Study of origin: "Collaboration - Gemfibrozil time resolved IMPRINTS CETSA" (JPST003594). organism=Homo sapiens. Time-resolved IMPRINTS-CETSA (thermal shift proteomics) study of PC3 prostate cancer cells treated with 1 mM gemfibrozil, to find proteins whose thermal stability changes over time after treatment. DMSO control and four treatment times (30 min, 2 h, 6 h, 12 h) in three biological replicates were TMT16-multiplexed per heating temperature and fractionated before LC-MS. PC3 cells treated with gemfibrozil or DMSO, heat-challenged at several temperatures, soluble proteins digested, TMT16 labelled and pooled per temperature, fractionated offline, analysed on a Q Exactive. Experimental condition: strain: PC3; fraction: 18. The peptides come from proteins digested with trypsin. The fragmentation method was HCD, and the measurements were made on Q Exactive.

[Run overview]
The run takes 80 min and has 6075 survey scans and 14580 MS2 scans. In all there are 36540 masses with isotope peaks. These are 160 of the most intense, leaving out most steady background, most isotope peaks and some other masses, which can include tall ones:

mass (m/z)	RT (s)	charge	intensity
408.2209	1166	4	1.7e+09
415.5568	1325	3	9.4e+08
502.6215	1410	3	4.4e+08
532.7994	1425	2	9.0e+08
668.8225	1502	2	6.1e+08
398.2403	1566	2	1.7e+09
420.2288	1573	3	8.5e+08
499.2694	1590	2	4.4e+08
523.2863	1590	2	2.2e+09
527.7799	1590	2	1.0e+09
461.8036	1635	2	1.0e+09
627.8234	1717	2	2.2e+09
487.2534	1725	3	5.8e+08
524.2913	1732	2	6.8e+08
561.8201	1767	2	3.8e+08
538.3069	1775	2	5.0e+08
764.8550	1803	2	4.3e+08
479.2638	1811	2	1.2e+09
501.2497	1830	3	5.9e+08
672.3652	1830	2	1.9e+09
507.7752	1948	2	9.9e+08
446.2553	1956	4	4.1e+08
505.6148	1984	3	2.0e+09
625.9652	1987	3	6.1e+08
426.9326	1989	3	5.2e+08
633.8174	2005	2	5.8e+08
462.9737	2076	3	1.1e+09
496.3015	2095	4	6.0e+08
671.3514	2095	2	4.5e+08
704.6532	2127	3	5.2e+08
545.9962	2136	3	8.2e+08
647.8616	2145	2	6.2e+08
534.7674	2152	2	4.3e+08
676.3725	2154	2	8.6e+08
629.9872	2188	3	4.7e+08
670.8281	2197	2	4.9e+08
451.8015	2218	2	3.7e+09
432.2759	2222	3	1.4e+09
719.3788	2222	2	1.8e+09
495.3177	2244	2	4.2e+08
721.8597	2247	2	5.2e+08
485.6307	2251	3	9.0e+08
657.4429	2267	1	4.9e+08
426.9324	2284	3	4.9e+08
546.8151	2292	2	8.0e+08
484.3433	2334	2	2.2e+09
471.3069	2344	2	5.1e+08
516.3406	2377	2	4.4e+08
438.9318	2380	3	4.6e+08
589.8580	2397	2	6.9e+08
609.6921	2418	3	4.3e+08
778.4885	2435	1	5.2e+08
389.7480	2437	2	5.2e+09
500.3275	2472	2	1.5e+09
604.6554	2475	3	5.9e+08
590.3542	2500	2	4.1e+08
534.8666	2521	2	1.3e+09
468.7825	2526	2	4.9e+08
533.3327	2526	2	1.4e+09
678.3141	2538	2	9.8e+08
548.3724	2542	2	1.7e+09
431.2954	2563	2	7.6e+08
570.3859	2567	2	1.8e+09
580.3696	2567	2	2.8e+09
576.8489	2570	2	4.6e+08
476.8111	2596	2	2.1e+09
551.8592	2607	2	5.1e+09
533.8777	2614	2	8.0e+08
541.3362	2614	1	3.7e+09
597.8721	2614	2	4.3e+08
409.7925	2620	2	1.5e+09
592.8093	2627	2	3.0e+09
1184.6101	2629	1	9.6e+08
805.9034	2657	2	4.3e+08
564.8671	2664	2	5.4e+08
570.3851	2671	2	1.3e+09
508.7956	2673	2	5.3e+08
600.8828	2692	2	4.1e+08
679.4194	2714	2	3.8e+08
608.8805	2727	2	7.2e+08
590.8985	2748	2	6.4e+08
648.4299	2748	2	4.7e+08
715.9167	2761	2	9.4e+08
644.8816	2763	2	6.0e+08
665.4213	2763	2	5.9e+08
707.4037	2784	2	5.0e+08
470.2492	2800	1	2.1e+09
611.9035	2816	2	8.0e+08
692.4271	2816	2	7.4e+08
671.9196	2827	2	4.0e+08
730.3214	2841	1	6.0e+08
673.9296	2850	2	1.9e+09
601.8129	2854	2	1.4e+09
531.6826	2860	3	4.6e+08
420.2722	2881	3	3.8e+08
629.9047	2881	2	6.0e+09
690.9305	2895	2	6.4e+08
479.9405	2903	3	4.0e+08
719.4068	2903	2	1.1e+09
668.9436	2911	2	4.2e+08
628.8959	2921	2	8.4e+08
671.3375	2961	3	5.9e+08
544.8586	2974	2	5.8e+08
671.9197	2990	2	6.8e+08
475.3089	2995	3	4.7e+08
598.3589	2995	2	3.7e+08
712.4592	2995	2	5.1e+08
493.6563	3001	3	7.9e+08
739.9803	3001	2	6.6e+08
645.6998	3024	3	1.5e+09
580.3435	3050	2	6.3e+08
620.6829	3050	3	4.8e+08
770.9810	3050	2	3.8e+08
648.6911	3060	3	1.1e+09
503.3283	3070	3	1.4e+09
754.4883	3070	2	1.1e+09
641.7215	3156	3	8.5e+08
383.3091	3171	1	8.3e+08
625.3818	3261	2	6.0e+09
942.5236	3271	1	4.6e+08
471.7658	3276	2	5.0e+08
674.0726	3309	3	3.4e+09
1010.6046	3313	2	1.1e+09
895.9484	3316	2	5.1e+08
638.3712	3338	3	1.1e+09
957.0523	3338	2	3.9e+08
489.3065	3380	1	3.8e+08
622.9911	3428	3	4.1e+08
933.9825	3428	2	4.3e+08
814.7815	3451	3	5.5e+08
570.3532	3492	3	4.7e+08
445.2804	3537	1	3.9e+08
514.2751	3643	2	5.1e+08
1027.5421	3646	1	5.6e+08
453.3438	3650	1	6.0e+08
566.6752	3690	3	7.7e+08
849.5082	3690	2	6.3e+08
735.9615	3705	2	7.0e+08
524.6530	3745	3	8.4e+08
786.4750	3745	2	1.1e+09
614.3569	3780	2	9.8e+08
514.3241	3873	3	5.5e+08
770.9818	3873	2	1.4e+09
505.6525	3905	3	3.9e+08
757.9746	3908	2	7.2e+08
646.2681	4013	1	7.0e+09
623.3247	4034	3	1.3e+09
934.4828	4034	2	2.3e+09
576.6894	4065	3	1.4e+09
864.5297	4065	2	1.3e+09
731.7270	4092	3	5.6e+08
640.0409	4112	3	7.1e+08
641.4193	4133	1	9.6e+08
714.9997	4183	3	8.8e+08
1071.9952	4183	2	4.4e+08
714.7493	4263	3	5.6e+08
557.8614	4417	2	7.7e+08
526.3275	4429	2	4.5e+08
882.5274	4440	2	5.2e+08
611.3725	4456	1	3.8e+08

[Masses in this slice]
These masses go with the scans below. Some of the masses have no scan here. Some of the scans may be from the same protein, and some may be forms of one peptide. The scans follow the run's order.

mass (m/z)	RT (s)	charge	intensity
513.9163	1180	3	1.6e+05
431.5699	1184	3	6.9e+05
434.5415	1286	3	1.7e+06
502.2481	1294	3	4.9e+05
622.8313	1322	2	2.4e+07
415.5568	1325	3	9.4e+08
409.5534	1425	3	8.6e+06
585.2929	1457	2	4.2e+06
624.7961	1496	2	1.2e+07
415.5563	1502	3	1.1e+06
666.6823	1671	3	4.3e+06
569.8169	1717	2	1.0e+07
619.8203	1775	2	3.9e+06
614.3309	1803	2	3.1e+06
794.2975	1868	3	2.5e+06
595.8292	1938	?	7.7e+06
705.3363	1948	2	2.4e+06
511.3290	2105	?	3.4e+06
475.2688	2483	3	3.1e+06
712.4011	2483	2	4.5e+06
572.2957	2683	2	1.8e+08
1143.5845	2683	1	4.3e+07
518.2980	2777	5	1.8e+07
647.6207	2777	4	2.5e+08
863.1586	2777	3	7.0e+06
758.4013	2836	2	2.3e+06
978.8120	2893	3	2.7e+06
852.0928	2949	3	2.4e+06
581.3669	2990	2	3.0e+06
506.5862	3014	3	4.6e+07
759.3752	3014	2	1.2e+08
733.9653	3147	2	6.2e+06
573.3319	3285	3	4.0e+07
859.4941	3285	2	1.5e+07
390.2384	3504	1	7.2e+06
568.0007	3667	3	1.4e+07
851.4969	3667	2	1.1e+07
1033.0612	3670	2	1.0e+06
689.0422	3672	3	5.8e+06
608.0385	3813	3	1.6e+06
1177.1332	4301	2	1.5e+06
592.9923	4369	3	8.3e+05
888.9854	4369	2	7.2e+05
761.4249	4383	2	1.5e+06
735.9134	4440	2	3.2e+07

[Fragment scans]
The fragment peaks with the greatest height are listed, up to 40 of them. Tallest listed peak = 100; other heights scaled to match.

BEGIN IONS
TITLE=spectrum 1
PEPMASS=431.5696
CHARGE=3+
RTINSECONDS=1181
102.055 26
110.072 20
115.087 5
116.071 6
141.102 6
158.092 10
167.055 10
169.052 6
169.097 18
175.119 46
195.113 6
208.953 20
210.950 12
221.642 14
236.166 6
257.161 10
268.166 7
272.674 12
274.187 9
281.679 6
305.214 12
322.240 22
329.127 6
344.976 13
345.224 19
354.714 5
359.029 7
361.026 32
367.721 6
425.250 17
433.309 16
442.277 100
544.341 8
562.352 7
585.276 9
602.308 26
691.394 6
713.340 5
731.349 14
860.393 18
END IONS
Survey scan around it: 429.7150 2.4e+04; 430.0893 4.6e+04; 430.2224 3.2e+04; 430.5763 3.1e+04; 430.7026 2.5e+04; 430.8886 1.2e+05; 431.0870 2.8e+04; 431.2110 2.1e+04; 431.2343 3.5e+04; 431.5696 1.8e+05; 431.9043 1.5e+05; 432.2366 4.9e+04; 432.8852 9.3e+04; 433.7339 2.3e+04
Annotated peaks: {"102.055": "imm. E", "141.102": "int(PA-28)", "158.092": "y1-17", "169.097": "int(PA)", "175.119": "y1", "221.642": "y4^2", "257.161": "y2-17", "268.166": "int(PAV)", "272.674": "b2-18^2", "274.187": "y2", "281.679": "b2^2", "305.214": "tag ion", "329.127": "int(C[Carbamidomethyl]PA)", "345.224": "y3", "425.250": "y4-17", "433.309": "b1", "442.277": "y4", "544.341": "b2-18", "562.352": "b2", "585.276": "y5-17", "602.308": "y5", "691.394": "b3", "713.340": "y6-18", "731.349": "y6", "860.393": "y7"}
Peptide call: [TMTpro]-KEEC[Carbamidomethyl]PAVR
ID confidence: confident, 99%

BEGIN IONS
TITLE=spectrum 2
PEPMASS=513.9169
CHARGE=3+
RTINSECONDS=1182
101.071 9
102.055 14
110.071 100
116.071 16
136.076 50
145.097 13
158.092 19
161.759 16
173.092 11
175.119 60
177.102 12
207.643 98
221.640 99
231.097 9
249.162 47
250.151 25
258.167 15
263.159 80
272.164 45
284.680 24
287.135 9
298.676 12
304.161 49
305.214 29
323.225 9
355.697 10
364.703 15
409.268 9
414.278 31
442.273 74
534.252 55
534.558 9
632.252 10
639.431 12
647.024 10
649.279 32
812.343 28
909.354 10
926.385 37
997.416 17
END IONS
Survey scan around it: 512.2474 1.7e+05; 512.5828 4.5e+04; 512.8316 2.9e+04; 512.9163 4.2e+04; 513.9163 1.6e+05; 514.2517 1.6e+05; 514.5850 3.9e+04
Annotated peaks: {"102.055": "imm. E", "110.071": "imm. H", "136.076": "imm. Y", "145.097": "int(TA-28)", "158.092": "y1-17", "173.092": "int(TA)", "175.119": "y1", "221.640": "b1^2", "231.097": "int(TE)", "263.159": "b2-18^2", "272.164": "b2^2", "287.135": "y2-17", "298.676": "b3-18^2", "304.161": "y2", "305.214": "tag ion", "355.697": "b4-18^2", "364.703": "b4^2", "414.278": "a1", "442.273": "b1", "534.252": "y4", "632.252": "y5-17", "649.279": "y5", "812.343": "y6", "909.354": "y7-17", "926.385": "y7", "997.416": "y8"}
Peptide call: [TMTpro]-HTANYDTEER
ID confidence: confident, 99%

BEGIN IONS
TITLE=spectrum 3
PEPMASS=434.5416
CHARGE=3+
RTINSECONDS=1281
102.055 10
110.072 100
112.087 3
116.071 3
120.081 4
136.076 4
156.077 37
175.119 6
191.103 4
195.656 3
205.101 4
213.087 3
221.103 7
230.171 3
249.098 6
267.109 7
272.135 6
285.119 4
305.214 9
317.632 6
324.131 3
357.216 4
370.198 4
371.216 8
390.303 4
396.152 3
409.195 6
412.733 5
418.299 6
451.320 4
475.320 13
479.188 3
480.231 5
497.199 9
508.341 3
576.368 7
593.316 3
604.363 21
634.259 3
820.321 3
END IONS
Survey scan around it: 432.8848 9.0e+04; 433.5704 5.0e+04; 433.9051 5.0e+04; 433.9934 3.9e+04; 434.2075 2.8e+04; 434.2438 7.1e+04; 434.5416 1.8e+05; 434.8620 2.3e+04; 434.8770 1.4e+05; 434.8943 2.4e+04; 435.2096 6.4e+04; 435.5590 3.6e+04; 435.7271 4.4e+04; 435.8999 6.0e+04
Annotated peaks: {"102.055": "imm. E", "110.072": "imm. H", "156.077": "y1", "267.109": "y2-18", "285.119": "y2", "305.214": "tag ion", "324.131": "int(GEH)", "371.216": "b4^2", "390.303": "a1", "396.152": "y3-18", "418.299": "b1", "475.320": "b2", "497.199": "y4-64", "576.368": "a3", "604.363": "b3", "634.259": "y5-64", "820.321": "y7-64"}
Peptide call: [TMTpro]-IGEHM[Oxidation]EEH
ID confidence: confident, 99%

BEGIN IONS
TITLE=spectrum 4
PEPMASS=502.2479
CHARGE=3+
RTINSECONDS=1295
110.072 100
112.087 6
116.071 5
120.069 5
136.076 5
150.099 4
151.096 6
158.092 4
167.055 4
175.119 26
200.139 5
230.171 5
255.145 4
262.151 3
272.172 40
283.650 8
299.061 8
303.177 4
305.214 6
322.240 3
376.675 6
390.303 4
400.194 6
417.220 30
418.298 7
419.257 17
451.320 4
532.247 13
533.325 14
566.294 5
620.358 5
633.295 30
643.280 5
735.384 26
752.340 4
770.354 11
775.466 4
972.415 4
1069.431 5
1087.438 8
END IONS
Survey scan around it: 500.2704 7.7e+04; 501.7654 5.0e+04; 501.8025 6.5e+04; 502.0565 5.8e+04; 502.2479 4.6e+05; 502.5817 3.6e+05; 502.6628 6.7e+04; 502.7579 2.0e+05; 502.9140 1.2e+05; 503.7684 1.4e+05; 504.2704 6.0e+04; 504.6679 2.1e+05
Annotated peaks: {"110.072": "imm. H", "112.087": "imm. R-17", "158.092": "y1-17", "175.119": "y1", "303.177": "y2", "305.214": "tag ion", "376.675": "y6-18^2", "390.303": "a1", "400.194": "y3-17", "417.220": "y3", "418.298": "b1", "532.247": "y4", "533.325": "b2", "620.358": "b3", "633.295": "y5", "735.384": "b4", "752.340": "y6-18", "770.354": "y6", "972.415": "y8", "1069.431": "y9-18", "1087.438": "y9"}
Peptide call: [TMTpro]-IDSDHTDNQR
ID confidence: confident, 99%

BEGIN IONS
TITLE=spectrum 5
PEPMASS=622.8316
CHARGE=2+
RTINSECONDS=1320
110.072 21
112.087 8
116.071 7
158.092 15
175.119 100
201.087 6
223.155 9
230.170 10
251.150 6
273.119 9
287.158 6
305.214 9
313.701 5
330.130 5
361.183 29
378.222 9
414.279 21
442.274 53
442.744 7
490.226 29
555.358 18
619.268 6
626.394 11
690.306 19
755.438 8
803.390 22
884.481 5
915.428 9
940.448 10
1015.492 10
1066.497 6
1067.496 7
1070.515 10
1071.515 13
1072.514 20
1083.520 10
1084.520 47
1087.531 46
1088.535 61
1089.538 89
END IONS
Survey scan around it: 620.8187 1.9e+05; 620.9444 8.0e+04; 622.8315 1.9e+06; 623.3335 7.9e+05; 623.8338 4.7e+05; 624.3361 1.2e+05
Annotated peaks: {"110.072": "imm. H", "112.087": "imm. R-17", "158.092": "y1-17", "175.119": "y1", "201.087": "int(AE)", "273.119": "y2-17", "305.214": "tag ion", "330.130": "int(AEE)", "361.183": "y3", "378.222": "b4^2", "414.279": "a1", "442.274": "b1", "442.744": "b5^2", "490.226": "y4", "555.358": "b2", "619.268": "y5", "626.394": "b3", "690.306": "y6", "755.438": "b4", "803.390": "y7", "884.481": "b5"}
Peptide call: [TMTpro]-HIAEEADR
ID confidence: confident, 99%

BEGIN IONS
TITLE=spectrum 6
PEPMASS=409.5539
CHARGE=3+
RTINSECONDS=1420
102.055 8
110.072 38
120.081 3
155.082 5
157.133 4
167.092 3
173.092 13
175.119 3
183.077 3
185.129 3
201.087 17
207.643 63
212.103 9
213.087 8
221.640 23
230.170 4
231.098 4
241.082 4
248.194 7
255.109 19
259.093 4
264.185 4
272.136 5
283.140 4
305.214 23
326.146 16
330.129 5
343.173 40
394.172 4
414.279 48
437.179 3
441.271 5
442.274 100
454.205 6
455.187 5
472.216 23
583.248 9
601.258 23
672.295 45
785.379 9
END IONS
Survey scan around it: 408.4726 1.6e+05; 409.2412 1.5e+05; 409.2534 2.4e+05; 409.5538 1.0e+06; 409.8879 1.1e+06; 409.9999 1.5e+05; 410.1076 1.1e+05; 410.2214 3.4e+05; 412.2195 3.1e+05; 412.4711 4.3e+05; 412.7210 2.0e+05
Relative to scan 5, this peptide measures about 18.01 Da lighter. Shared peaks include that scan's b1 and y1. Shifted by that mass: that scan's y3 to 343.173, y4 to 472.216, y5 to 601.258, y6 to 672.295, y7 to 785.379.
Annotated peaks: {"102.055": "imm. E", "110.072": "imm. H", "157.133": "int(IA-28)", "173.092": "int(AE-28)", "175.119": "y1", "183.077": "int(AE-18)", "185.129": "int(IA)", "201.087": "int(AE)", "221.640": "b1^2", "231.098": "int(EE-28)", "241.082": "int(EE-18)", "255.109": "y2-17", "259.093": "int(EE)", "272.136": "y2", "305.214": "tag ion", "326.146": "y3-17", "330.129": "int(AEE)", "343.173": "y3", "414.279": "a1", "442.274": "b1", "454.205": "y4-18", "455.187": "y4-17", "472.216": "y4", "583.248": "y5-18", "601.258": "y5", "672.295": "y6", "785.379": "y7"}
Peptide call: [TMTpro]-HIAEEAD[Dehydrated]R
ID confidence: probable, 90%

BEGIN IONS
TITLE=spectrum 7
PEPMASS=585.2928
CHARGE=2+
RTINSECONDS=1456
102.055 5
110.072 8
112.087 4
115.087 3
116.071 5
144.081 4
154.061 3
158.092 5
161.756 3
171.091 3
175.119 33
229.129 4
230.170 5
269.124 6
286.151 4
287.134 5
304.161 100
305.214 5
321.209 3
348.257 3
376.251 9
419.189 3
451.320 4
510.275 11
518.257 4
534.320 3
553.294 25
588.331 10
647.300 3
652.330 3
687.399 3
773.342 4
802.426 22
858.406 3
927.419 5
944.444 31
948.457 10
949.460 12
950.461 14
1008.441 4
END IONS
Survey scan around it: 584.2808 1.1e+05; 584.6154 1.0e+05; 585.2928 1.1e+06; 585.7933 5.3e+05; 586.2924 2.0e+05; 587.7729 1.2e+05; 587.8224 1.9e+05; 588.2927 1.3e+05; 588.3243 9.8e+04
Annotated peaks: {"102.055": "imm. E", "112.087": "imm. R-17", "158.092": "y1-17", "175.119": "y1", "286.151": "y2-18", "287.134": "y2-17", "304.161": "y2", "305.214": "tag ion", "348.257": "a1", "376.251": "b1", "419.189": "y3", "518.257": "y4", "553.294": "precursor-64^2", "588.331": "b3-64", "647.300": "y5", "652.330": "b3", "687.399": "b4-64", "802.426": "b5-64"}
Peptide call: [TMTpro]-AM[Oxidation]EVDER
ID confidence: confident, 99%

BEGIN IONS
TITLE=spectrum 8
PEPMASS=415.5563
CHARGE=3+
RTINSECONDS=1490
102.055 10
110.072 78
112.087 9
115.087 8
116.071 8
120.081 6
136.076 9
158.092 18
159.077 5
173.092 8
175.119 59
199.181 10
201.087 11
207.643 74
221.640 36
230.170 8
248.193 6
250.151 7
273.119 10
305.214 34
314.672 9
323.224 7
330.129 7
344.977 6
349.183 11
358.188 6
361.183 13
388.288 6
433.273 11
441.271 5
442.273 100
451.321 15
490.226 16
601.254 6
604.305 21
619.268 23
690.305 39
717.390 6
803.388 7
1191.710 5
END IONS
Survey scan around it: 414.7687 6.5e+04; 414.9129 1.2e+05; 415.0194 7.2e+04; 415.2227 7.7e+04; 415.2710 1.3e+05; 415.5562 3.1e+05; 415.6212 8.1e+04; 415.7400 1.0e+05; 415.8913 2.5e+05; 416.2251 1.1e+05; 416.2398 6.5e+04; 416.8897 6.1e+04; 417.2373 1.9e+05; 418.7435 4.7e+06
Same neutral mass as scan 5, at another charge, but 3 min later. Shared peaks include that scan's b1, y1, y3, y4, y5, y6 and y7.
Annotated peaks: {"102.055": "imm. E", "110.072": "imm. H", "112.087": "imm. R-17", "158.092": "y1-17", "173.092": "int(AE-28)", "175.119": "y1", "201.087": "int(AE)", "221.640": "b1^2", "273.119": "y2-17", "305.214": "tag ion", "330.129": "int(AEE)", "361.183": "y3", "442.273": "b1", "490.226": "y4", "601.254": "y5-18", "619.268": "y5", "690.305": "y6", "803.388": "y7"}
Peptide call: [TMTpro]-HIAEEADR
ID confidence: confident, 99%

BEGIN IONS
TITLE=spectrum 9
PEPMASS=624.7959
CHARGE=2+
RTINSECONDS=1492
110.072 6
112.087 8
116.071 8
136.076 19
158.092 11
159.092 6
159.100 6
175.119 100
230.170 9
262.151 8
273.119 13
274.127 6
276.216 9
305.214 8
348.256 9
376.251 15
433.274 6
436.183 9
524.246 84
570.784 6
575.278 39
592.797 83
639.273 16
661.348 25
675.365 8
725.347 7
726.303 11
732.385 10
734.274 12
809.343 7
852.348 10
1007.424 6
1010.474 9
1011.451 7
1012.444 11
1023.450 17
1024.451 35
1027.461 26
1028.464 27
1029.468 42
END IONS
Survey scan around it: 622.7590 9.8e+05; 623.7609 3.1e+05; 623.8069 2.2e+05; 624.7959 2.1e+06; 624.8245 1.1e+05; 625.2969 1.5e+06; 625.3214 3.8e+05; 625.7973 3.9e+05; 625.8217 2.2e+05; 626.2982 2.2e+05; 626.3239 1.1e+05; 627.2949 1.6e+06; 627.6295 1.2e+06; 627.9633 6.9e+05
Annotated peaks: {"112.087": "imm. R-17", "136.076": "imm. Y", "158.092": "y1-17", "175.119": "y1", "273.119": "y2-17", "305.214": "tag ion", "348.256": "a1", "376.251": "b1", "436.183": "y3-17", "524.246": "y4", "592.797": "precursor-64^2", "639.273": "y5", "661.348": "b4-64", "725.347": "b4", "726.303": "y6", "732.385": "b5-64", "809.343": "y7-64", "1010.474": "b7-64"}
Peptide call: [TMTpro]-AM[Oxidation]SDAYDR
ID confidence: confident, 99%

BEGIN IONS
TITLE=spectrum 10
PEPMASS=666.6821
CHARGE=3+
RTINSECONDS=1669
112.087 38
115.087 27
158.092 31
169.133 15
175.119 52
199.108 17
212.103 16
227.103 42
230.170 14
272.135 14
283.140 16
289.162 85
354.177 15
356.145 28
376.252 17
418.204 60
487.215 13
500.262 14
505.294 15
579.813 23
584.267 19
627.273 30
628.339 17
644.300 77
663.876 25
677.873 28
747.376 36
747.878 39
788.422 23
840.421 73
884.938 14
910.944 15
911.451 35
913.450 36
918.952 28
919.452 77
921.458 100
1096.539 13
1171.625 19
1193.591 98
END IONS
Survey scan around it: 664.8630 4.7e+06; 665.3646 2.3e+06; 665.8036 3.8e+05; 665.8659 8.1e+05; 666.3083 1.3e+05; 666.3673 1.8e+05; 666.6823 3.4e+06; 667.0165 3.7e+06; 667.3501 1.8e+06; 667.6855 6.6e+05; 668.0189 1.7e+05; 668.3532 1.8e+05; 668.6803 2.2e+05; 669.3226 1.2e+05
Annotated peaks: {"112.087": "imm. R-17", "158.092": "y1-17", "175.119": "y1", "199.108": "int(PE-28)", "212.103": "int(PGG)", "227.103": "int(PE)", "272.135": "y3-17", "283.140": "int(PGGA)", "289.162": "y3", "354.177": "int(PGGAA)", "356.145": "int(PEE)", "376.252": "b1", "418.204": "y4", "500.262": "b8-17^2", "505.294": "b2", "579.813": "b10^2", "627.273": "y6-17", "628.339": "b11^2", "644.300": "y6", "677.873": "b12^2", "747.376": "y16^2", "747.878": "y16^2 13C", "788.422": "b5-17", "840.421": "y8", "911.451": "y9", "1096.539": "y12", "1193.591": "y13"}
Peptide call: [TMTpro]-AEGSRPGGAAPVPEEGGR
ID confidence: confident, 99%

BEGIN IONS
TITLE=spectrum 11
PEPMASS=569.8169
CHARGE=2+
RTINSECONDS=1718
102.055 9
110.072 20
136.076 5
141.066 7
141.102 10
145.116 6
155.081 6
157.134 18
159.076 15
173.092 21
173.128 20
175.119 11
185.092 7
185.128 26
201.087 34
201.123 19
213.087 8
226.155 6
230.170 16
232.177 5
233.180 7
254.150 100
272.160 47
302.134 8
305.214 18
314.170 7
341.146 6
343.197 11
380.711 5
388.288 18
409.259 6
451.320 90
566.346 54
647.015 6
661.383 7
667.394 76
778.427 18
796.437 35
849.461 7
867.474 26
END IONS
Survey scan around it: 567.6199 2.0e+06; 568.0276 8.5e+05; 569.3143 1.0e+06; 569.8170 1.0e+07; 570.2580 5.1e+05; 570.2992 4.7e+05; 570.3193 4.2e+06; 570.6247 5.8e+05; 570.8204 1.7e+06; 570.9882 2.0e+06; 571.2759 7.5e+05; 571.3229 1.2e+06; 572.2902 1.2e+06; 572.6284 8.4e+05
Annotated peaks: {"102.055": "imm. E", "141.066": "b2-18", "157.134": "int(LA-28)", "159.076": "b2", "173.092": "int(AE-28)", "173.128": "int(SL-28)", "185.128": "int(LA)", "201.087": "int(AE)", "201.123": "int(SL)", "254.150": "b3-18", "272.160": "b3", "302.134": "int(AET)", "305.214": "tag ion", "314.170": "int(LAE)", "343.197": "b4", "451.320": "y1", "566.346": "y2", "667.394": "y3", "778.427": "y4-18", "796.437": "y4", "849.461": "y5-18", "867.474": "y5"}
Peptide call: ASLAETDK[TMTpro]
ID confidence: confident, 99%

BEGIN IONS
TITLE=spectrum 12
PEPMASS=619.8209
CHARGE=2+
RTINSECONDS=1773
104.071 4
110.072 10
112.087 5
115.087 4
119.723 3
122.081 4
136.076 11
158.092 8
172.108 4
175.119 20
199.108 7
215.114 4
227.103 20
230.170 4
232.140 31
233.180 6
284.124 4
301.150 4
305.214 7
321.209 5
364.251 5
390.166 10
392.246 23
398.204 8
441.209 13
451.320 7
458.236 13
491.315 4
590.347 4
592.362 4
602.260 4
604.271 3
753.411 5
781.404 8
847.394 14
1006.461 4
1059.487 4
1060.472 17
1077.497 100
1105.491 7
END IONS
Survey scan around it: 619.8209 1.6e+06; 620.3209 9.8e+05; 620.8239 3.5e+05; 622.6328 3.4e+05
Annotated peaks: {"112.087": "imm. R-17", "136.076": "imm. Y", "158.092": "y1-17", "175.119": "y1", "215.114": "y2-17", "232.140": "y2", "284.124": "int(PEG)", "305.214": "tag ion", "364.251": "a1", "390.166": "int(PEY)", "392.246": "b1", "441.209": "y4-17", "458.236": "y4", "590.347": "a3", "604.271": "y5-17", "753.411": "a4", "781.404": "b4", "847.394": "y7"}
Peptide call: [TMTpro]-SPEYPEGR
ID confidence: probable, 95%

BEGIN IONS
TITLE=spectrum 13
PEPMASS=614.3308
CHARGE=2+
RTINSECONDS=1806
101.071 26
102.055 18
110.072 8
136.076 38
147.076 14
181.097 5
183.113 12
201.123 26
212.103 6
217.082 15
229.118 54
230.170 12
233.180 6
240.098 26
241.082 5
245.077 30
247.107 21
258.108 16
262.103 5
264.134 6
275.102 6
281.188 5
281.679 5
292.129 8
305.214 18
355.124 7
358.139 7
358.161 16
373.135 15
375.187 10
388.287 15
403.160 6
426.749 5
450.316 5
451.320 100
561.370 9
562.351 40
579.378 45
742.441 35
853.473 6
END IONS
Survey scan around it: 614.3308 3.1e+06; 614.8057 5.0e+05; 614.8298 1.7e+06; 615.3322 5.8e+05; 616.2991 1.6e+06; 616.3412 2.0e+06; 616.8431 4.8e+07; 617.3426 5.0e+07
Annotated peaks: {"101.071": "imm. Q", "102.055": "imm. E", "136.076": "imm. Y", "201.123": "a2", "217.082": "int(DE-28)", "229.118": "b2", "240.098": "int(EQ-18)", "245.077": "int(DE)", "258.108": "int(EQ)", "264.134": "int(QY-28)", "292.129": "int(QY)", "305.214": "tag ion", "355.124": "int(DEQ-18)", "358.161": "b3", "373.135": "int(DEQ)", "451.320": "y1", "561.370": "y2-18", "562.351": "y2-17", "579.378": "y2", "742.441": "y3", "853.473": "y4-17"}
Peptide call: LDEQYQK[TMTpro]
ID confidence: confident, 98%

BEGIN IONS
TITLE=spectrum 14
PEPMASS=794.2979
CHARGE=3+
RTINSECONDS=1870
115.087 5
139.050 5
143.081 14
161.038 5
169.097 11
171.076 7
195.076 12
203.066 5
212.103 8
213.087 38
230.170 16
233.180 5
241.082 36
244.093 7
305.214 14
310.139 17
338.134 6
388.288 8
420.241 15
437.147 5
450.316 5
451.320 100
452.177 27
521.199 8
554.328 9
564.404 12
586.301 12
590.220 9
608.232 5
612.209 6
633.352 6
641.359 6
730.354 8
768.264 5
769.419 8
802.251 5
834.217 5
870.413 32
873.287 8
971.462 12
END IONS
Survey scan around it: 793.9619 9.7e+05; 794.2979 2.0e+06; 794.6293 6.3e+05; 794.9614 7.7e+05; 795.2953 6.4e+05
Annotated peaks: none
Peptide call: no peptide assigned

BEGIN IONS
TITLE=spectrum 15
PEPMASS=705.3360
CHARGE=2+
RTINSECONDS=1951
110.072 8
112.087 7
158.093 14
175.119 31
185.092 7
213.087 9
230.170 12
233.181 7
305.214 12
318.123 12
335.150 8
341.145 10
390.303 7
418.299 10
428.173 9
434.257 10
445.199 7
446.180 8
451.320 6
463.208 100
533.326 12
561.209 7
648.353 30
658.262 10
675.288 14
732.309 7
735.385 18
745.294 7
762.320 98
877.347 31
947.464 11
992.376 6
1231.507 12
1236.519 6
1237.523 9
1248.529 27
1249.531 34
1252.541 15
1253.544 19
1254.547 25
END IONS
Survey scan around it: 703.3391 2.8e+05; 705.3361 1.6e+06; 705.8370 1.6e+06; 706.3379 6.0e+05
Annotated peaks: {"112.087": "imm. R-17", "158.093": "y1-17", "175.119": "y1", "185.092": "int(SP)", "213.087": "int(PD)", "305.214": "tag ion", "318.123": "y2-17", "335.150": "y2", "341.145": "int(PDQ)", "390.303": "a1", "418.299": "b1", "445.199": "y3-18", "446.180": "y3-17", "463.208": "y3", "533.326": "b2", "561.209": "y4-17", "648.353": "b3", "658.262": "y5-17", "675.288": "y5", "735.385": "b4", "745.294": "y6-17", "762.320": "y6", "877.347": "y7", "947.464": "b6", "992.376": "y8"}
Peptide call: [TMTpro]-LDDSPDQC[Carbamidomethyl]R
ID confidence: confident, 99%

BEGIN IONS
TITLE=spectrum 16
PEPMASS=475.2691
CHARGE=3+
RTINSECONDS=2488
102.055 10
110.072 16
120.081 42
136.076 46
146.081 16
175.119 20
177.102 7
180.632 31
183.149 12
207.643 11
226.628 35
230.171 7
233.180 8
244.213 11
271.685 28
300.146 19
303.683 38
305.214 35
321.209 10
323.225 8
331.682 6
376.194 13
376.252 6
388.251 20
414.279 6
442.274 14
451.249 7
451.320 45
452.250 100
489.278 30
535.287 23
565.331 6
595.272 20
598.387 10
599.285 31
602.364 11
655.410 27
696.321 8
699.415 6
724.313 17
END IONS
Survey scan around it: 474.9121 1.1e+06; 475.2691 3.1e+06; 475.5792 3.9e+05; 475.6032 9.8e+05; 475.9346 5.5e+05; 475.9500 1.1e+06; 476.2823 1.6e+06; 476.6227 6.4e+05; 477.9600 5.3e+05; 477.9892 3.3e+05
Annotated peaks: {"120.081": "imm. F", "305.214": "tag ion", "451.320": "y1", "452.250": "b1", "535.287": "b2-64", "598.387": "y2", "599.285": "b2", "655.410": "y3"}
Peptide call: [TMTpro]-M[Oxidation]M[Oxidation]VAGFK[TMTpro]
ID confidence: confident, 99%

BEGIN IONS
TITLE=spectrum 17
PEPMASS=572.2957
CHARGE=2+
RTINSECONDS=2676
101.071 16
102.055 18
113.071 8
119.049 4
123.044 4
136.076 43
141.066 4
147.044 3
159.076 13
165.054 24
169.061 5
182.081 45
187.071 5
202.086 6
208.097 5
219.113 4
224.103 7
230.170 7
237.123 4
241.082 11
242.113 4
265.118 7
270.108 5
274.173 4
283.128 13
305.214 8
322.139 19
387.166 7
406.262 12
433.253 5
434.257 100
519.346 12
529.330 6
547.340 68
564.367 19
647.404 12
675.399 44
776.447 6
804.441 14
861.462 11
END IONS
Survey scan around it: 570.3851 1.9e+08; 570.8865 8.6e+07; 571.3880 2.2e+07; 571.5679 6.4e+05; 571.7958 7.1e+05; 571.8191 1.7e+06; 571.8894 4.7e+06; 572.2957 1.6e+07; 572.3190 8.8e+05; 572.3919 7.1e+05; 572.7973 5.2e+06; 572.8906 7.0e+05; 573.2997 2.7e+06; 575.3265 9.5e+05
Annotated peaks: {"101.071": "imm. Q", "102.055": "imm. E", "136.076": "imm. Y", "141.066": "int(GT-18)", "159.076": "int(GT)", "169.061": "int(EG-18)", "182.081": "y1", "187.071": "int(EG)", "265.118": "y2-18", "283.128": "y2", "305.214": "tag ion", "322.139": "y3-18", "406.262": "a1", "434.257": "b1", "519.346": "a2", "529.330": "b2-18", "547.340": "b2", "647.404": "a3", "675.399": "b3", "776.447": "a4", "804.441": "b4", "861.462": "b5"}
Peptide call: [TMTpro]-ELQEGTY
ID confidence: confident, 99%

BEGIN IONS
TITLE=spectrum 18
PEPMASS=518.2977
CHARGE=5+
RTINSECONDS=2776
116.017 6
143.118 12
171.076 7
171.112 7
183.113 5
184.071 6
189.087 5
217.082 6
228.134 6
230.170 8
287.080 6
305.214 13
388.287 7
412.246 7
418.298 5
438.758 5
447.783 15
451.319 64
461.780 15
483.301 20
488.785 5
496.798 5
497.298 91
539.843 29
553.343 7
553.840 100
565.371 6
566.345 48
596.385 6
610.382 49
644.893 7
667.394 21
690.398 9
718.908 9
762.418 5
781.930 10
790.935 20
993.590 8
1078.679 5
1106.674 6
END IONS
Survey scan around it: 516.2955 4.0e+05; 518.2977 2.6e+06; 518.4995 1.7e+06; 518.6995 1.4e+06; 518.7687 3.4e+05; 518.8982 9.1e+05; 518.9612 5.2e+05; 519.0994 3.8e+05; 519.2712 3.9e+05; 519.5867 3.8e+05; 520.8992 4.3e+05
Annotated peaks: {"143.118": "int(VA-28)", "171.112": "int(VA)", "189.087": "int(TD-28)", "217.082": "int(TD)", "228.134": "int(QV)", "305.214": "tag ion", "412.246": "b4^2", "438.758": "y6-18^2", "451.319": "y1", "461.780": "b5^2", "488.785": "b6-17^2", "497.298": "b6^2", "553.840": "b7^2", "566.345": "y2", "610.382": "b8^2", "667.394": "y3", "690.398": "b9^2", "718.908": "b10^2", "762.418": "b11^2", "781.930": "b12-18^2", "790.935": "b12^2", "993.590": "b6", "1078.679": "a7", "1106.674": "b7"}
Peptide call: [TMTpro]-HRPQVAIIC[Carbamidomethyl]GSGLGGLTDK[TMTpro]
ID confidence: confident, 99%

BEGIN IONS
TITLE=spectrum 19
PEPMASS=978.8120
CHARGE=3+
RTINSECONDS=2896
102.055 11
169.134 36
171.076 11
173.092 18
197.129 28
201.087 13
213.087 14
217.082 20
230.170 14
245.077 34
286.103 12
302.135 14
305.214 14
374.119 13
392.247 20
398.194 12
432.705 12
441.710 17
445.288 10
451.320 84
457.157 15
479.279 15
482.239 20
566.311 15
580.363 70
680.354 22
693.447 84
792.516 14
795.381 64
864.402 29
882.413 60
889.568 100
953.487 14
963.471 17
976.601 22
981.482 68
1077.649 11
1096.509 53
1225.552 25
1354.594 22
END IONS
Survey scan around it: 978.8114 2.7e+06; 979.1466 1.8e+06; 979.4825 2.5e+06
Annotated peaks: {"102.055": "imm. E", "169.134": "int(PV-28)", "173.092": "int(TA)", "197.129": "int(PV)", "201.087": "int(AE)", "217.082": "int(ES)", "245.077": "int(DE)", "302.135": "int(DSV)", "305.214": "tag ion", "374.119": "int(DEE)", "392.247": "b1", "445.288": "y5^2", "451.320": "y1", "479.279": "b2", "566.311": "b3", "580.363": "y2", "680.354": "b4", "693.447": "y3", "792.516": "y4", "795.381": "b5", "864.402": "b6-18", "882.413": "b6", "889.568": "y5", "953.487": "a7", "963.471": "b7-18", "976.601": "y6", "981.482": "b7", "1077.649": "y7", "1096.509": "b8", "1225.552": "b9", "1354.594": "b10"}
Peptide call: [TMTpro]-SSSNDSVDEETAESDTSPVLEK[TMTpro]
ID confidence: confident, 99%

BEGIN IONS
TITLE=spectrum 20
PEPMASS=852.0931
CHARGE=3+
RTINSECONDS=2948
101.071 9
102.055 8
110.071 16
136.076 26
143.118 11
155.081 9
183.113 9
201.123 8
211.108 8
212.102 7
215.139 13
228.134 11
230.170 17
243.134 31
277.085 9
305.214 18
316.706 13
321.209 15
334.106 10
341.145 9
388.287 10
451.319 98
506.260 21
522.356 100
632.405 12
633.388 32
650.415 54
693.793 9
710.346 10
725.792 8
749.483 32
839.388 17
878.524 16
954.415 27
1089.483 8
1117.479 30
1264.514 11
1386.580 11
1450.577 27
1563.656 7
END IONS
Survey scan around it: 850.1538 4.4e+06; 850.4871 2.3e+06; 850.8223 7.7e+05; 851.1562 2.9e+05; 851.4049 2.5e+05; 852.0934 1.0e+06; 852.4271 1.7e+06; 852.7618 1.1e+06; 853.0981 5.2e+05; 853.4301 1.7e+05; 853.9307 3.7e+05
Annotated peaks: {"101.071": "a2", "102.055": "imm. E", "110.071": "imm. H", "136.076": "imm. Y", "212.102": "b3-18", "215.139": "int(LT)", "228.134": "int(VQ)", "243.134": "int(EL)", "277.085": "int(M[Oxidation]E)", "305.214": "tag ion", "334.106": "int(M[Oxidation]EG)", "341.145": "b4-18", "451.319": "y1", "522.356": "y2", "632.405": "y3-18", "633.388": "y3-17", "650.415": "y3", "710.346": "b7", "725.792": "b13^2", "749.483": "y4", "839.388": "b8", "878.524": "y5", "954.415": "b9", "1089.483": "a10", "1117.479": "b10", "1264.514": "b11", "1386.580": "b13-64", "1450.577": "b13", "1563.656": "b14"}
Peptide call: GATELTHEDYM[Oxidation]EGILEVQAK[TMTpro]
ID confidence: confident, 99%

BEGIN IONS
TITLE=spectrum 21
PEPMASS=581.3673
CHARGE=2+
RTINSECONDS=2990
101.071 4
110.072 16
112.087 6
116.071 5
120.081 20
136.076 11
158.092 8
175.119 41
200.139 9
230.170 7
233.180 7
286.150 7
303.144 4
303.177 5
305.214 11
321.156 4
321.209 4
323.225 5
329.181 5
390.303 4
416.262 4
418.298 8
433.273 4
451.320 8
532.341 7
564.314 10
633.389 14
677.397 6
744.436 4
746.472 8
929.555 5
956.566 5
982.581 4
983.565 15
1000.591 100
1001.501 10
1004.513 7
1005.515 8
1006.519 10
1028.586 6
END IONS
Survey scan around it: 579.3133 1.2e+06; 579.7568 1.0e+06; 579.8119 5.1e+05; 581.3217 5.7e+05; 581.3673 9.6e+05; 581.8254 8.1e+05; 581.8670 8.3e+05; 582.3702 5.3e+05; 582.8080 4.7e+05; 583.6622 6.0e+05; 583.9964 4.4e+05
Annotated peaks: {"101.071": "imm. Q", "112.087": "imm. R-17", "158.092": "y1-17", "175.119": "y1", "286.150": "y2-17", "303.177": "y2", "305.214": "tag ion", "329.181": "int(NTL)", "390.303": "a1", "416.262": "y3", "418.298": "b1", "532.341": "b2", "633.389": "b3", "744.436": "y6", "746.472": "b4"}
Peptide call: [TMTpro]-LNTLLQR
ID confidence: probable, 95%

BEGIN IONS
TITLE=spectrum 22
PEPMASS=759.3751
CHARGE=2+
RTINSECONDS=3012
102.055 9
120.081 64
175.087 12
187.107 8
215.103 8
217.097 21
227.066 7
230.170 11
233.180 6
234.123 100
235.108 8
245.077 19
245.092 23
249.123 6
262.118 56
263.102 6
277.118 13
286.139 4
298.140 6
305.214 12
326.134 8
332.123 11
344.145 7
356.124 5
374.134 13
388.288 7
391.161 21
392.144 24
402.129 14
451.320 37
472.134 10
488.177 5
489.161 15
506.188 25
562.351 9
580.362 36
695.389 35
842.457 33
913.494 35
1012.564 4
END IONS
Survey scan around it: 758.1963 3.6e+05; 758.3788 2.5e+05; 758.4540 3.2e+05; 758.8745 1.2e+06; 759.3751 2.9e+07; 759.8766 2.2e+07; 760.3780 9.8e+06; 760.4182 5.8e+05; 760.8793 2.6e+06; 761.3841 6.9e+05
Annotated peaks: {"102.055": "imm. E", "120.081": "imm. F", "187.107": "int(DV-28)", "215.103": "int(DV)", "227.066": "int(ED-18)", "234.123": "a2", "235.108": "int(FD-28)", "245.077": "int(ED)", "245.092": "b2-17", "249.123": "int(FE-28)", "262.118": "b2", "263.102": "int(FD)", "277.118": "int(FE)", "286.139": "int(DVA)", "305.214": "tag ion", "326.134": "int(EDV-18)", "344.145": "int(EDV)", "374.134": "b3-17", "391.161": "b3", "392.144": "int(FED)", "451.320": "y1", "488.177": "b4-18", "489.161": "b4-17", "506.188": "b4", "562.351": "y2-18", "580.362": "y2", "695.389": "y3", "842.457": "y4", "913.494": "y5", "1012.564": "y6"}
Peptide call: NFEDVAFDEK[TMTpro]
ID confidence: confident, 99%

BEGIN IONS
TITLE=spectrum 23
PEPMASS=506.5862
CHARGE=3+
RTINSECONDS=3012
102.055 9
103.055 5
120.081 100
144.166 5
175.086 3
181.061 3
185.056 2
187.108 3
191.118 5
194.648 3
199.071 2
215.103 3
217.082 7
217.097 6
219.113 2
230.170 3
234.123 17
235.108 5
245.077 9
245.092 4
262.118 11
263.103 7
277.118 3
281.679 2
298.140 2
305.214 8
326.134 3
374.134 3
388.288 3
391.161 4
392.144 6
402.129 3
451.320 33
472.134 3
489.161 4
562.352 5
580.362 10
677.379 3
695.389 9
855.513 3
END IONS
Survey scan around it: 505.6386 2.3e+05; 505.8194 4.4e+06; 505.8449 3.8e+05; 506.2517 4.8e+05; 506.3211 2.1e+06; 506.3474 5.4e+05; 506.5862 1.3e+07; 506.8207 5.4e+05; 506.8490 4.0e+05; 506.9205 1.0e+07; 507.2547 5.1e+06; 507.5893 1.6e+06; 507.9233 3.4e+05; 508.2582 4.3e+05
The same neutral mass as scan 22, in a different charge state and at about the same time. Shared peaks include that scan's b2, b3, y1, y2 and y3.
Annotated peaks: {"102.055": "imm. E", "120.081": "imm. F", "187.108": "int(DV-28)", "191.118": "int(AF-28)", "215.103": "int(DV)", "217.082": "int(ED-28)", "219.113": "int(AF)", "234.123": "a2", "235.108": "int(FD-28)", "245.077": "int(ED)", "245.092": "b2-17", "262.118": "b2", "263.103": "int(FD)", "277.118": "int(FE)", "281.679": "y2-18^2", "305.214": "tag ion", "374.134": "b3-17", "391.161": "b3", "392.144": "int(FED)", "451.320": "y1", "489.161": "b4-17", "562.352": "y2-18", "580.362": "y2", "677.379": "y3-18", "695.389": "y3"}
Peptide call: NFEDVAFDEK[TMTpro]
ID confidence: confident, 99%

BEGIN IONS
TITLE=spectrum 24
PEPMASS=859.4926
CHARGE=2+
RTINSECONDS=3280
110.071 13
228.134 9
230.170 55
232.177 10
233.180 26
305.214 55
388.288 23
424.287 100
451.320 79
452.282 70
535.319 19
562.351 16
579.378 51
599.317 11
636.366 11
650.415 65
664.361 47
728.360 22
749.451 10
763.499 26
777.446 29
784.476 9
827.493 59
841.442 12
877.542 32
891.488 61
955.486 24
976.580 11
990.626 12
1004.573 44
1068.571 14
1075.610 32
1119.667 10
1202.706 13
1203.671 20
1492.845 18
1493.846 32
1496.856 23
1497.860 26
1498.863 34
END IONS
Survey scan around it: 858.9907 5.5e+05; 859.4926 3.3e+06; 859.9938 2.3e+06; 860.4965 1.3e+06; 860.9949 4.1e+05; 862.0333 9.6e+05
Annotated peaks: {"228.134": "int(LN)", "305.214": "tag ion", "424.287": "a1", "451.320": "y1", "452.282": "b1", "535.319": "b2-64", "562.351": "y2-17", "579.378": "y2", "599.317": "b2", "650.415": "y3", "664.361": "b3-64", "728.360": "b3", "763.499": "y4", "777.446": "b4-64", "827.493": "precursor-64^2", "841.442": "b4", "877.542": "y5", "891.488": "b5-64", "955.486": "b5", "990.626": "y6", "1004.573": "b6-64", "1068.571": "b6", "1075.610": "b7-64", "1119.667": "y7", "1202.706": "y8-64", "1203.671": "b8-64"}
Peptide call: [TMTpro]-FM[Oxidation]ELNLAQK[TMTpro]
ID confidence: confident, 99%

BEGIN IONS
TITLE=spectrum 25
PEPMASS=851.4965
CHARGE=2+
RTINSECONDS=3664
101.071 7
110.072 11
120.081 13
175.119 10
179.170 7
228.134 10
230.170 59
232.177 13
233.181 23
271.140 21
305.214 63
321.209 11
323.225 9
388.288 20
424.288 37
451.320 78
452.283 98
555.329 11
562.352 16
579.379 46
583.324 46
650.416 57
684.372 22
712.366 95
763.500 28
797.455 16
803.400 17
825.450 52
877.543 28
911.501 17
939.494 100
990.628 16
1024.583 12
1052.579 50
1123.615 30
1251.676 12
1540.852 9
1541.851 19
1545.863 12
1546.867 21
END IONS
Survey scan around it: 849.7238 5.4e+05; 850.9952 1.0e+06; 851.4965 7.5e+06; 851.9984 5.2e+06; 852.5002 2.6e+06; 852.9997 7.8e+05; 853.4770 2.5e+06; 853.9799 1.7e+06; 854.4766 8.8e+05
Against scan 24, the neutral mass is about 15.99 Da lighter. Shared peaks include that scan's b1, y1, y2, y3, y4, y5 and y6. Moved by the same mass: scan 24's b2 to 583.324, b3 to 712.366, b4 to 825.450, b5 to 939.494, b6 to 1052.579.
Annotated peaks: {"101.071": "imm. Q", "120.081": "imm. F", "228.134": "int(LN)", "305.214": "tag ion", "424.288": "a1", "451.320": "y1", "452.283": "b1", "555.329": "a2", "562.352": "y2-17", "579.379": "y2", "583.324": "b2", "650.416": "y3", "684.372": "a3", "712.366": "b3", "763.500": "y4", "797.455": "a4", "825.450": "b4", "877.543": "y5", "911.501": "a5", "939.494": "b5", "990.628": "y6", "1024.583": "a6", "1052.579": "b6", "1123.615": "b7", "1251.676": "b8"}
Peptide call: [TMTpro]-FMELNLAQK[TMTpro]
ID confidence: confident, 99%

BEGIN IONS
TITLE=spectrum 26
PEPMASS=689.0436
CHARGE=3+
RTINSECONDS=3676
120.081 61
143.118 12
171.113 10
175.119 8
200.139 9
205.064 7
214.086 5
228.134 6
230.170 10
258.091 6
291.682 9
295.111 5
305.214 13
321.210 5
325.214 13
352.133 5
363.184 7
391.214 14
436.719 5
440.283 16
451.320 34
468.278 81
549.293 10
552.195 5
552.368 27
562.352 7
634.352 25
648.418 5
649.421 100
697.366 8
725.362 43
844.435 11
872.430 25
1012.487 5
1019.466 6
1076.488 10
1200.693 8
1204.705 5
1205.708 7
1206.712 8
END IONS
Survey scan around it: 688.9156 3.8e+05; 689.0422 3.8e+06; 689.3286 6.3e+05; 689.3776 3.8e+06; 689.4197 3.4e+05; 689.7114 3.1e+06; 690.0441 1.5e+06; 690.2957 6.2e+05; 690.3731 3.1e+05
Annotated peaks: {"120.081": "imm. F", "143.118": "int(GI-28)", "171.113": "int(GI)", "200.139": "int(IN-28)", "205.064": "int(M[Oxidation]G)", "228.134": "int(IN)", "258.091": "int(PC[Carbamidomethyl])", "295.111": "int(FM[Oxidation])", "305.214": "tag ion", "325.214": "y3^2", "352.133": "int(FM[Oxidation]G)", "440.283": "a1", "451.320": "y1", "468.278": "b1", "552.195": "int(PC[Carbamidomethyl]FM[Oxidation])", "552.368": "y2", "649.421": "y3", "697.366": "a3", "725.362": "b3", "844.435": "a4", "872.430": "b4", "1012.487": "b6-64", "1019.466": "b5", "1076.488": "b6"}
Peptide call: [TMTpro]-YPC[Carbamidomethyl]FM[Oxidation]GINIPTK[TMTpro]
ID confidence: confident, 99%

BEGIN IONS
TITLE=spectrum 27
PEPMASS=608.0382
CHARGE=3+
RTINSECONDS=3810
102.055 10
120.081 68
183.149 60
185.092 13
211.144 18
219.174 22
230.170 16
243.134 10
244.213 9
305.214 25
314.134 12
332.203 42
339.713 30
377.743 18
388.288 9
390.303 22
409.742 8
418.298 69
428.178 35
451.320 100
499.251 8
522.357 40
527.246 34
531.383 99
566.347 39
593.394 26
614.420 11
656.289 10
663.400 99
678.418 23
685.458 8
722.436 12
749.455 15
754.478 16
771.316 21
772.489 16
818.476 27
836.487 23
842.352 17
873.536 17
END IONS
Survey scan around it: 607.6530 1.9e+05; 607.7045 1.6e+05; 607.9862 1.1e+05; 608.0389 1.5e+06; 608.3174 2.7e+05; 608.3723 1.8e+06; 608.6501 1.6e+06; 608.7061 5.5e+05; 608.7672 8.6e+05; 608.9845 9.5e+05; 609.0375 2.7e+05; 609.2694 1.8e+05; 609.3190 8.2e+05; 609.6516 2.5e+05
Annotated peaks: {"183.149": "int(IP-28)", "211.144": "int(IP)", "305.214": "tag ion", "332.203": "y3^2", "390.303": "a1", "418.298": "b1", "451.320": "y1", "531.383": "b2", "566.347": "y2", "614.420": "b3-64", "663.400": "y3", "678.418": "b3", "685.458": "b4-64", "749.455": "b4", "772.489": "b5-64", "818.476": "b5-18", "836.487": "b5", "873.536": "y5"}
Peptide call: [TMTpro]-ILM[Oxidation]ASIPLPDK[TMTpro]
ID confidence: confident, 99%

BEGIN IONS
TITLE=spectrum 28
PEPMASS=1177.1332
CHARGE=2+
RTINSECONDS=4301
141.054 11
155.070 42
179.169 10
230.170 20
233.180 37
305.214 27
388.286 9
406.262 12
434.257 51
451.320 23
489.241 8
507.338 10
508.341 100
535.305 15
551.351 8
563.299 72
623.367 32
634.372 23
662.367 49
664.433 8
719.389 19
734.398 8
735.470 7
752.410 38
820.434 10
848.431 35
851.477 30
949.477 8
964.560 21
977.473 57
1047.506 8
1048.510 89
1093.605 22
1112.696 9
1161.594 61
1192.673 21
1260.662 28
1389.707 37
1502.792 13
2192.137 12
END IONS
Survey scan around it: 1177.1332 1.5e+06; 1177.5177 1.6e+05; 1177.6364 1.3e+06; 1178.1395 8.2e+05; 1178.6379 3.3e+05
Annotated peaks: {"305.214": "tag ion", "406.262": "a1", "434.257": "b1", "451.320": "y1", "508.341": "y2", "535.305": "a2", "563.299": "b2", "623.367": "y3", "634.372": "a3", "662.367": "b3", "719.389": "b4", "734.398": "y4-18", "752.410": "y4", "820.434": "a5", "848.431": "b5", "851.477": "y5", "949.477": "a6", "964.560": "y6", "977.473": "b6", "1048.510": "b7", "1093.605": "y7", "1161.594": "b8", "1192.673": "y8", "1260.662": "b9", "1389.707": "b10", "1502.792": "b11"}
Peptide call: [TMTpro]-EEVGEEAIVELVEN[Deamidated]GK[TMTpro]
ID confidence: confident, 99%

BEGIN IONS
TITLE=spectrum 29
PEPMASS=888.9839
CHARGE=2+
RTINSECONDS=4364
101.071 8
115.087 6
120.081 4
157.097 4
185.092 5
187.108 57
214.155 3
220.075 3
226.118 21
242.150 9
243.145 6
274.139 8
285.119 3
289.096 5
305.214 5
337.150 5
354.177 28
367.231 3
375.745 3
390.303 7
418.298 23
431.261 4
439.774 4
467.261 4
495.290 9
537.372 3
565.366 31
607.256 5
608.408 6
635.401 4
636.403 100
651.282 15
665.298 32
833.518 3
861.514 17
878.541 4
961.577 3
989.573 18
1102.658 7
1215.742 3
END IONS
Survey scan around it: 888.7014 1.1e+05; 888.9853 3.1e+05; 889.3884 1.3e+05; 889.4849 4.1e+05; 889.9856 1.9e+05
Annotated peaks: {"101.071": "imm. Q", "120.081": "imm. F", "157.097": "int(SP-28)", "185.092": "int(SP)", "187.108": "y2", "214.155": "int(QI-28)", "226.118": "int(PQ)", "242.150": "int(QI)", "274.139": "y3", "289.096": "int(QC[Carbamidomethyl])", "305.214": "tag ion", "354.177": "int(PQQ)", "390.303": "a1", "418.298": "b1", "467.261": "int(PQQI)", "537.372": "a2", "565.366": "b2", "608.408": "a3", "636.403": "b3", "833.518": "a5", "861.514": "b5", "961.577": "a6", "989.573": "b6", "1102.658": "b7", "1215.742": "b8"}
Peptide call: [TMTpro]-LFAPQQILQC[Carbamidomethyl]SPA
ID confidence: confident, 99%

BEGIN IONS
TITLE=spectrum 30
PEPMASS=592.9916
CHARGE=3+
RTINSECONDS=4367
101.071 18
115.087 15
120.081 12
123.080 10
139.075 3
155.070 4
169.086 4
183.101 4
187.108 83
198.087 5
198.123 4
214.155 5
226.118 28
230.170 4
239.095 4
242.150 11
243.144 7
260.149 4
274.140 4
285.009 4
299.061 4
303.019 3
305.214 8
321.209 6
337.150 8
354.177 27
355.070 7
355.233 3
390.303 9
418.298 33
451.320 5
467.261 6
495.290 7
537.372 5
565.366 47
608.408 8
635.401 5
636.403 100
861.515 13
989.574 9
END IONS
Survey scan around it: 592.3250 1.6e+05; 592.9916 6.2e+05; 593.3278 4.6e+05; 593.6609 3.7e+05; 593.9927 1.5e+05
Same neutral mass as scan 29, at another charge and at about the same time. The peaks in common include scan 29's b1, b2, b3, b5, b6, y2 and y3.
Annotated peaks: {"101.071": "imm. Q", "120.081": "imm. F", "187.108": "y2", "198.123": "int(PQ-28)", "214.155": "int(QI-28)", "226.118": "int(PQ)", "242.150": "int(QI)", "274.140": "y3", "305.214": "tag ion", "354.177": "int(PQQ)", "355.233": "int(QIL)", "390.303": "a1", "418.298": "b1", "467.261": "int(PQQI)", "537.372": "a2", "565.366": "b2", "608.408": "a3", "636.403": "b3", "861.515": "b5", "989.574": "b6"}
Peptide call: [TMTpro]-LFAPQQILQC[Carbamidomethyl]SPA
ID confidence: confident, 99%

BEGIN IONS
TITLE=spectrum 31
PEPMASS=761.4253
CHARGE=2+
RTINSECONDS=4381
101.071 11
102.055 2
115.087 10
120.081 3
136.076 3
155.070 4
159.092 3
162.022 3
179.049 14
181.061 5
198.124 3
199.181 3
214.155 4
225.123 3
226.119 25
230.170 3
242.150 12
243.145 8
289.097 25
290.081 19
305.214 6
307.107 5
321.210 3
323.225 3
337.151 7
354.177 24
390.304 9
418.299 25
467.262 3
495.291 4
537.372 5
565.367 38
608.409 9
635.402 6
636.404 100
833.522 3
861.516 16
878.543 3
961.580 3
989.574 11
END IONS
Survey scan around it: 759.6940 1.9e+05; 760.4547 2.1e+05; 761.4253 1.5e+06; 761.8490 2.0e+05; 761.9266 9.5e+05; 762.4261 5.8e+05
Against scan 30, the neutral mass is about 255.12 Da lighter. Recurring here: scan 30's b1, b2, b3, b5 and b6.
Annotated peaks: {"101.071": "imm. Q", "120.081": "imm. F", "179.049": "y1", "198.124": "int(PQ-28)", "214.155": "int(QI-28)", "226.119": "int(PQ)", "242.150": "int(QI)", "289.097": "y2-18", "290.081": "y2-17", "305.214": "tag ion", "307.107": "y2", "354.177": "int(PQQ)", "390.304": "a1", "418.299": "b1", "467.262": "int(PQQI)", "537.372": "a2", "565.367": "b2", "608.409": "a3", "636.404": "b3", "833.522": "a5", "861.516": "b5", "961.580": "a6", "989.574": "b6"}
Peptide call: [TMTpro]-LFAPQQILQC[Carbamidomethyl]
ID confidence: confident, 99%

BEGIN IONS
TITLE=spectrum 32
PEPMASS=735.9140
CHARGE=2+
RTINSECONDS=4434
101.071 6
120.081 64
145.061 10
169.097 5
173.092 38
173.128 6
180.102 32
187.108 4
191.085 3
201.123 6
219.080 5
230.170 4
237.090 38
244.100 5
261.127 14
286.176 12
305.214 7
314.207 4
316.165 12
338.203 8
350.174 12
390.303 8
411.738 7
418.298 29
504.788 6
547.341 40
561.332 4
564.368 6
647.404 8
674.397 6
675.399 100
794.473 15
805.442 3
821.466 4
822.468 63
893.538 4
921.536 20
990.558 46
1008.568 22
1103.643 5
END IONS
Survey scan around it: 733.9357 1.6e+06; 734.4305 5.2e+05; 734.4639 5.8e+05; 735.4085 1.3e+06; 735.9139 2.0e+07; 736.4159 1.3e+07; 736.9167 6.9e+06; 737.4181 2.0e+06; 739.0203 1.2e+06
Annotated peaks: {"101.071": "imm. Q", "120.081": "imm. F", "169.097": "int(VS-18)", "173.092": "y2-64", "173.128": "int(SI-28)", "187.108": "int(VS)", "201.123": "int(SI)", "219.080": "y2-18", "237.090": "y2", "261.127": "int(LM[Oxidation])", "286.176": "y3-64", "305.214": "tag ion", "314.207": "int(SIL)", "350.174": "y3", "390.303": "a1", "418.298": "b1", "547.341": "b2", "647.404": "a3", "675.399": "b3", "794.473": "a4", "805.442": "b4-17", "822.468": "b4", "893.538": "a5", "921.536": "b5", "990.558": "b6-18", "1008.568": "b6", "1103.643": "b7-18"}
Peptide call: [TMTpro]-LEQFVSILM[Oxidation]A
ID confidence: confident, 99%

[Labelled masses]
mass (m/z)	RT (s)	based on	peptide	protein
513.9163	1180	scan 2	[TMTpro]-HTANYDTEER	SCAF11
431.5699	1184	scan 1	[TMTpro]-KEEC[Carbamidomethyl]PAVR	P4HB
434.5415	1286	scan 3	[TMTpro]-IGEHM[Oxidation]EEH	TXNRD1
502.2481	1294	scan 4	[TMTpro]-IDSDHTDNQR	P4HB
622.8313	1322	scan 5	[TMTpro]-HIAEEADR	TPM3 (or a close relative)
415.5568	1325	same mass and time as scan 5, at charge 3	[TMTpro]-HIAEEADR	TPM3 (or a close relative)
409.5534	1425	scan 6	[TMTpro]-HIAEEAD[Dehydrated]R	TPM3 (or a close relative)
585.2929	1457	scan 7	[TMTpro]-AM[Oxidation]EVDER	PSMC3
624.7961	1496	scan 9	[TMTpro]-AM[Oxidation]SDAYDR	PNP
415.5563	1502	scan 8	[TMTpro]-HIAEEADR	TPM3 (or a close relative)
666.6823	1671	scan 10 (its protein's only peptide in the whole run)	[TMTpro]-AEGSRPGGAAPVPEEGGR	RAB34 (rests on one peptide)
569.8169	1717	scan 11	ASLAETDK[TMTpro]	ATP6V1A
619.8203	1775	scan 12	[TMTpro]-SPEYPEGR	ACACA
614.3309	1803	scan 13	LDEQYQK[TMTpro]	VBP1
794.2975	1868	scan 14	unknown	-
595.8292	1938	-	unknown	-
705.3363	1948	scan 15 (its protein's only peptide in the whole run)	[TMTpro]-LDDSPDQC[Carbamidomethyl]R	ANK3 (rests on one peptide)
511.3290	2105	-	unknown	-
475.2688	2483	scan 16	[TMTpro]-M[Oxidation]M[Oxidation]VAGFK[TMTpro]	HNRNPU
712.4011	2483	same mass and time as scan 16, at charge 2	[TMTpro]-M[Oxidation]M[Oxidation]VAGFK[TMTpro]	HNRNPU
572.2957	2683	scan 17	[TMTpro]-ELQEGTY	PNP
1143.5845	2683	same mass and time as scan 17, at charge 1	[TMTpro]-ELQEGTY	PNP
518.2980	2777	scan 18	[TMTpro]-HRPQVAIIC[Carbamidomethyl]GSGLGGLTDK[TMTpro]	PNP
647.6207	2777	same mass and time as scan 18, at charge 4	[TMTpro]-HRPQVAIIC[Carbamidomethyl]GSGLGGLTDK[TMTpro]	PNP
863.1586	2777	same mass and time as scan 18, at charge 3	[TMTpro]-HRPQVAIIC[Carbamidomethyl]GSGLGGLTDK[TMTpro]	PNP
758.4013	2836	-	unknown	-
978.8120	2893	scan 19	[TMTpro]-SSSNDSVDEETAESDTSPVLEK[TMTpro]	SCAF11
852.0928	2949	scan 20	GATELTHEDYM[Oxidation]EGILEVQAK[TMTpro]	PSMC3
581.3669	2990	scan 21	[TMTpro]-LNTLLQR	HNRNPU (or a close relative)
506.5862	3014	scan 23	NFEDVAFDEK[TMTpro]	P4HB
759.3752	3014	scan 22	NFEDVAFDEK[TMTpro]	P4HB
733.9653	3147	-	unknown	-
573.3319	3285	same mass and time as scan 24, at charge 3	[TMTpro]-FM[Oxidation]ELNLAQK[TMTpro]	VBP1
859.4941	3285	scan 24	[TMTpro]-FM[Oxidation]ELNLAQK[TMTpro]	VBP1
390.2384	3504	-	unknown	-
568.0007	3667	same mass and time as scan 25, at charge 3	[TMTpro]-FMELNLAQK[TMTpro]	VBP1
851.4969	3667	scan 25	[TMTpro]-FMELNLAQK[TMTpro]	VBP1
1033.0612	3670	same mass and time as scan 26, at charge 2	[TMTpro]-YPC[Carbamidomethyl]FM[Oxidation]GINIPTK[TMTpro]	PPAT
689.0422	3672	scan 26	[TMTpro]-YPC[Carbamidomethyl]FM[Oxidation]GINIPTK[TMTpro]	PPAT
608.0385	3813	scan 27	[TMTpro]-ILM[Oxidation]ASIPLPDK[TMTpro]	PNP
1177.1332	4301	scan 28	[TMTpro]-EEVGEEAIVELVEN[Deamidated]GK[TMTpro]	MYH9
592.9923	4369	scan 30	[TMTpro]-LFAPQQILQC[Carbamidomethyl]SPA	TK1
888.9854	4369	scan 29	[TMTpro]-LFAPQQILQC[Carbamidomethyl]SPA	TK1
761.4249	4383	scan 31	[TMTpro]-LFAPQQILQC[Carbamidomethyl]	TK1
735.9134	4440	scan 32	[TMTpro]-LEQFVSILM[Oxidation]A	PNP

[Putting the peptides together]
- Scans 1, 4, 22 and 23: 3 peptides of Protein disulfide-isomerase (P4HB, P07237). These scans cover residues 291-300, 309-316 and 376-385 of its 508 residues.
- Scans 2 and 19: 2 peptides of Protein SCAF11 (SCAF11, Q99590). These scans cover residues 400-421 and 460-469 of its 1463 residues.
- Scans 7 and 20: 2 peptides of 26S proteasome regulatory subunit 6A (PSMC3, P17980). These scans cover residues 174-180 and 411-430 of its 439 residues.
- Scans 9, 17, 18, 27 and 32: 5 peptides of Purine nucleoside phosphorylase (PNP, P00491). These scans cover residues 23-41, 161-168, 186-192 and 271-287 of its 289 residues.
- Scans 13, 24 and 25: 2 peptides of Prefoldin subunit 3 (VBP1, P61758). These scans cover residues 53-59 and 62-70 of its 197 residues.
- Scans 16 and 21: 2 peptides of Heterogeneous nuclear ribonucleoprotein U (HNRNPU, Q00839). These scans cover residues 537-543 and 552-558 of its 825 residues. 1 of the peptides could also come from a close relative.
- Scans 29, 30 and 31: 2 peptides of Thymidine kinase, cytosolic (TK1, P04183). These scans cover residues 221-233 of its 234 residues.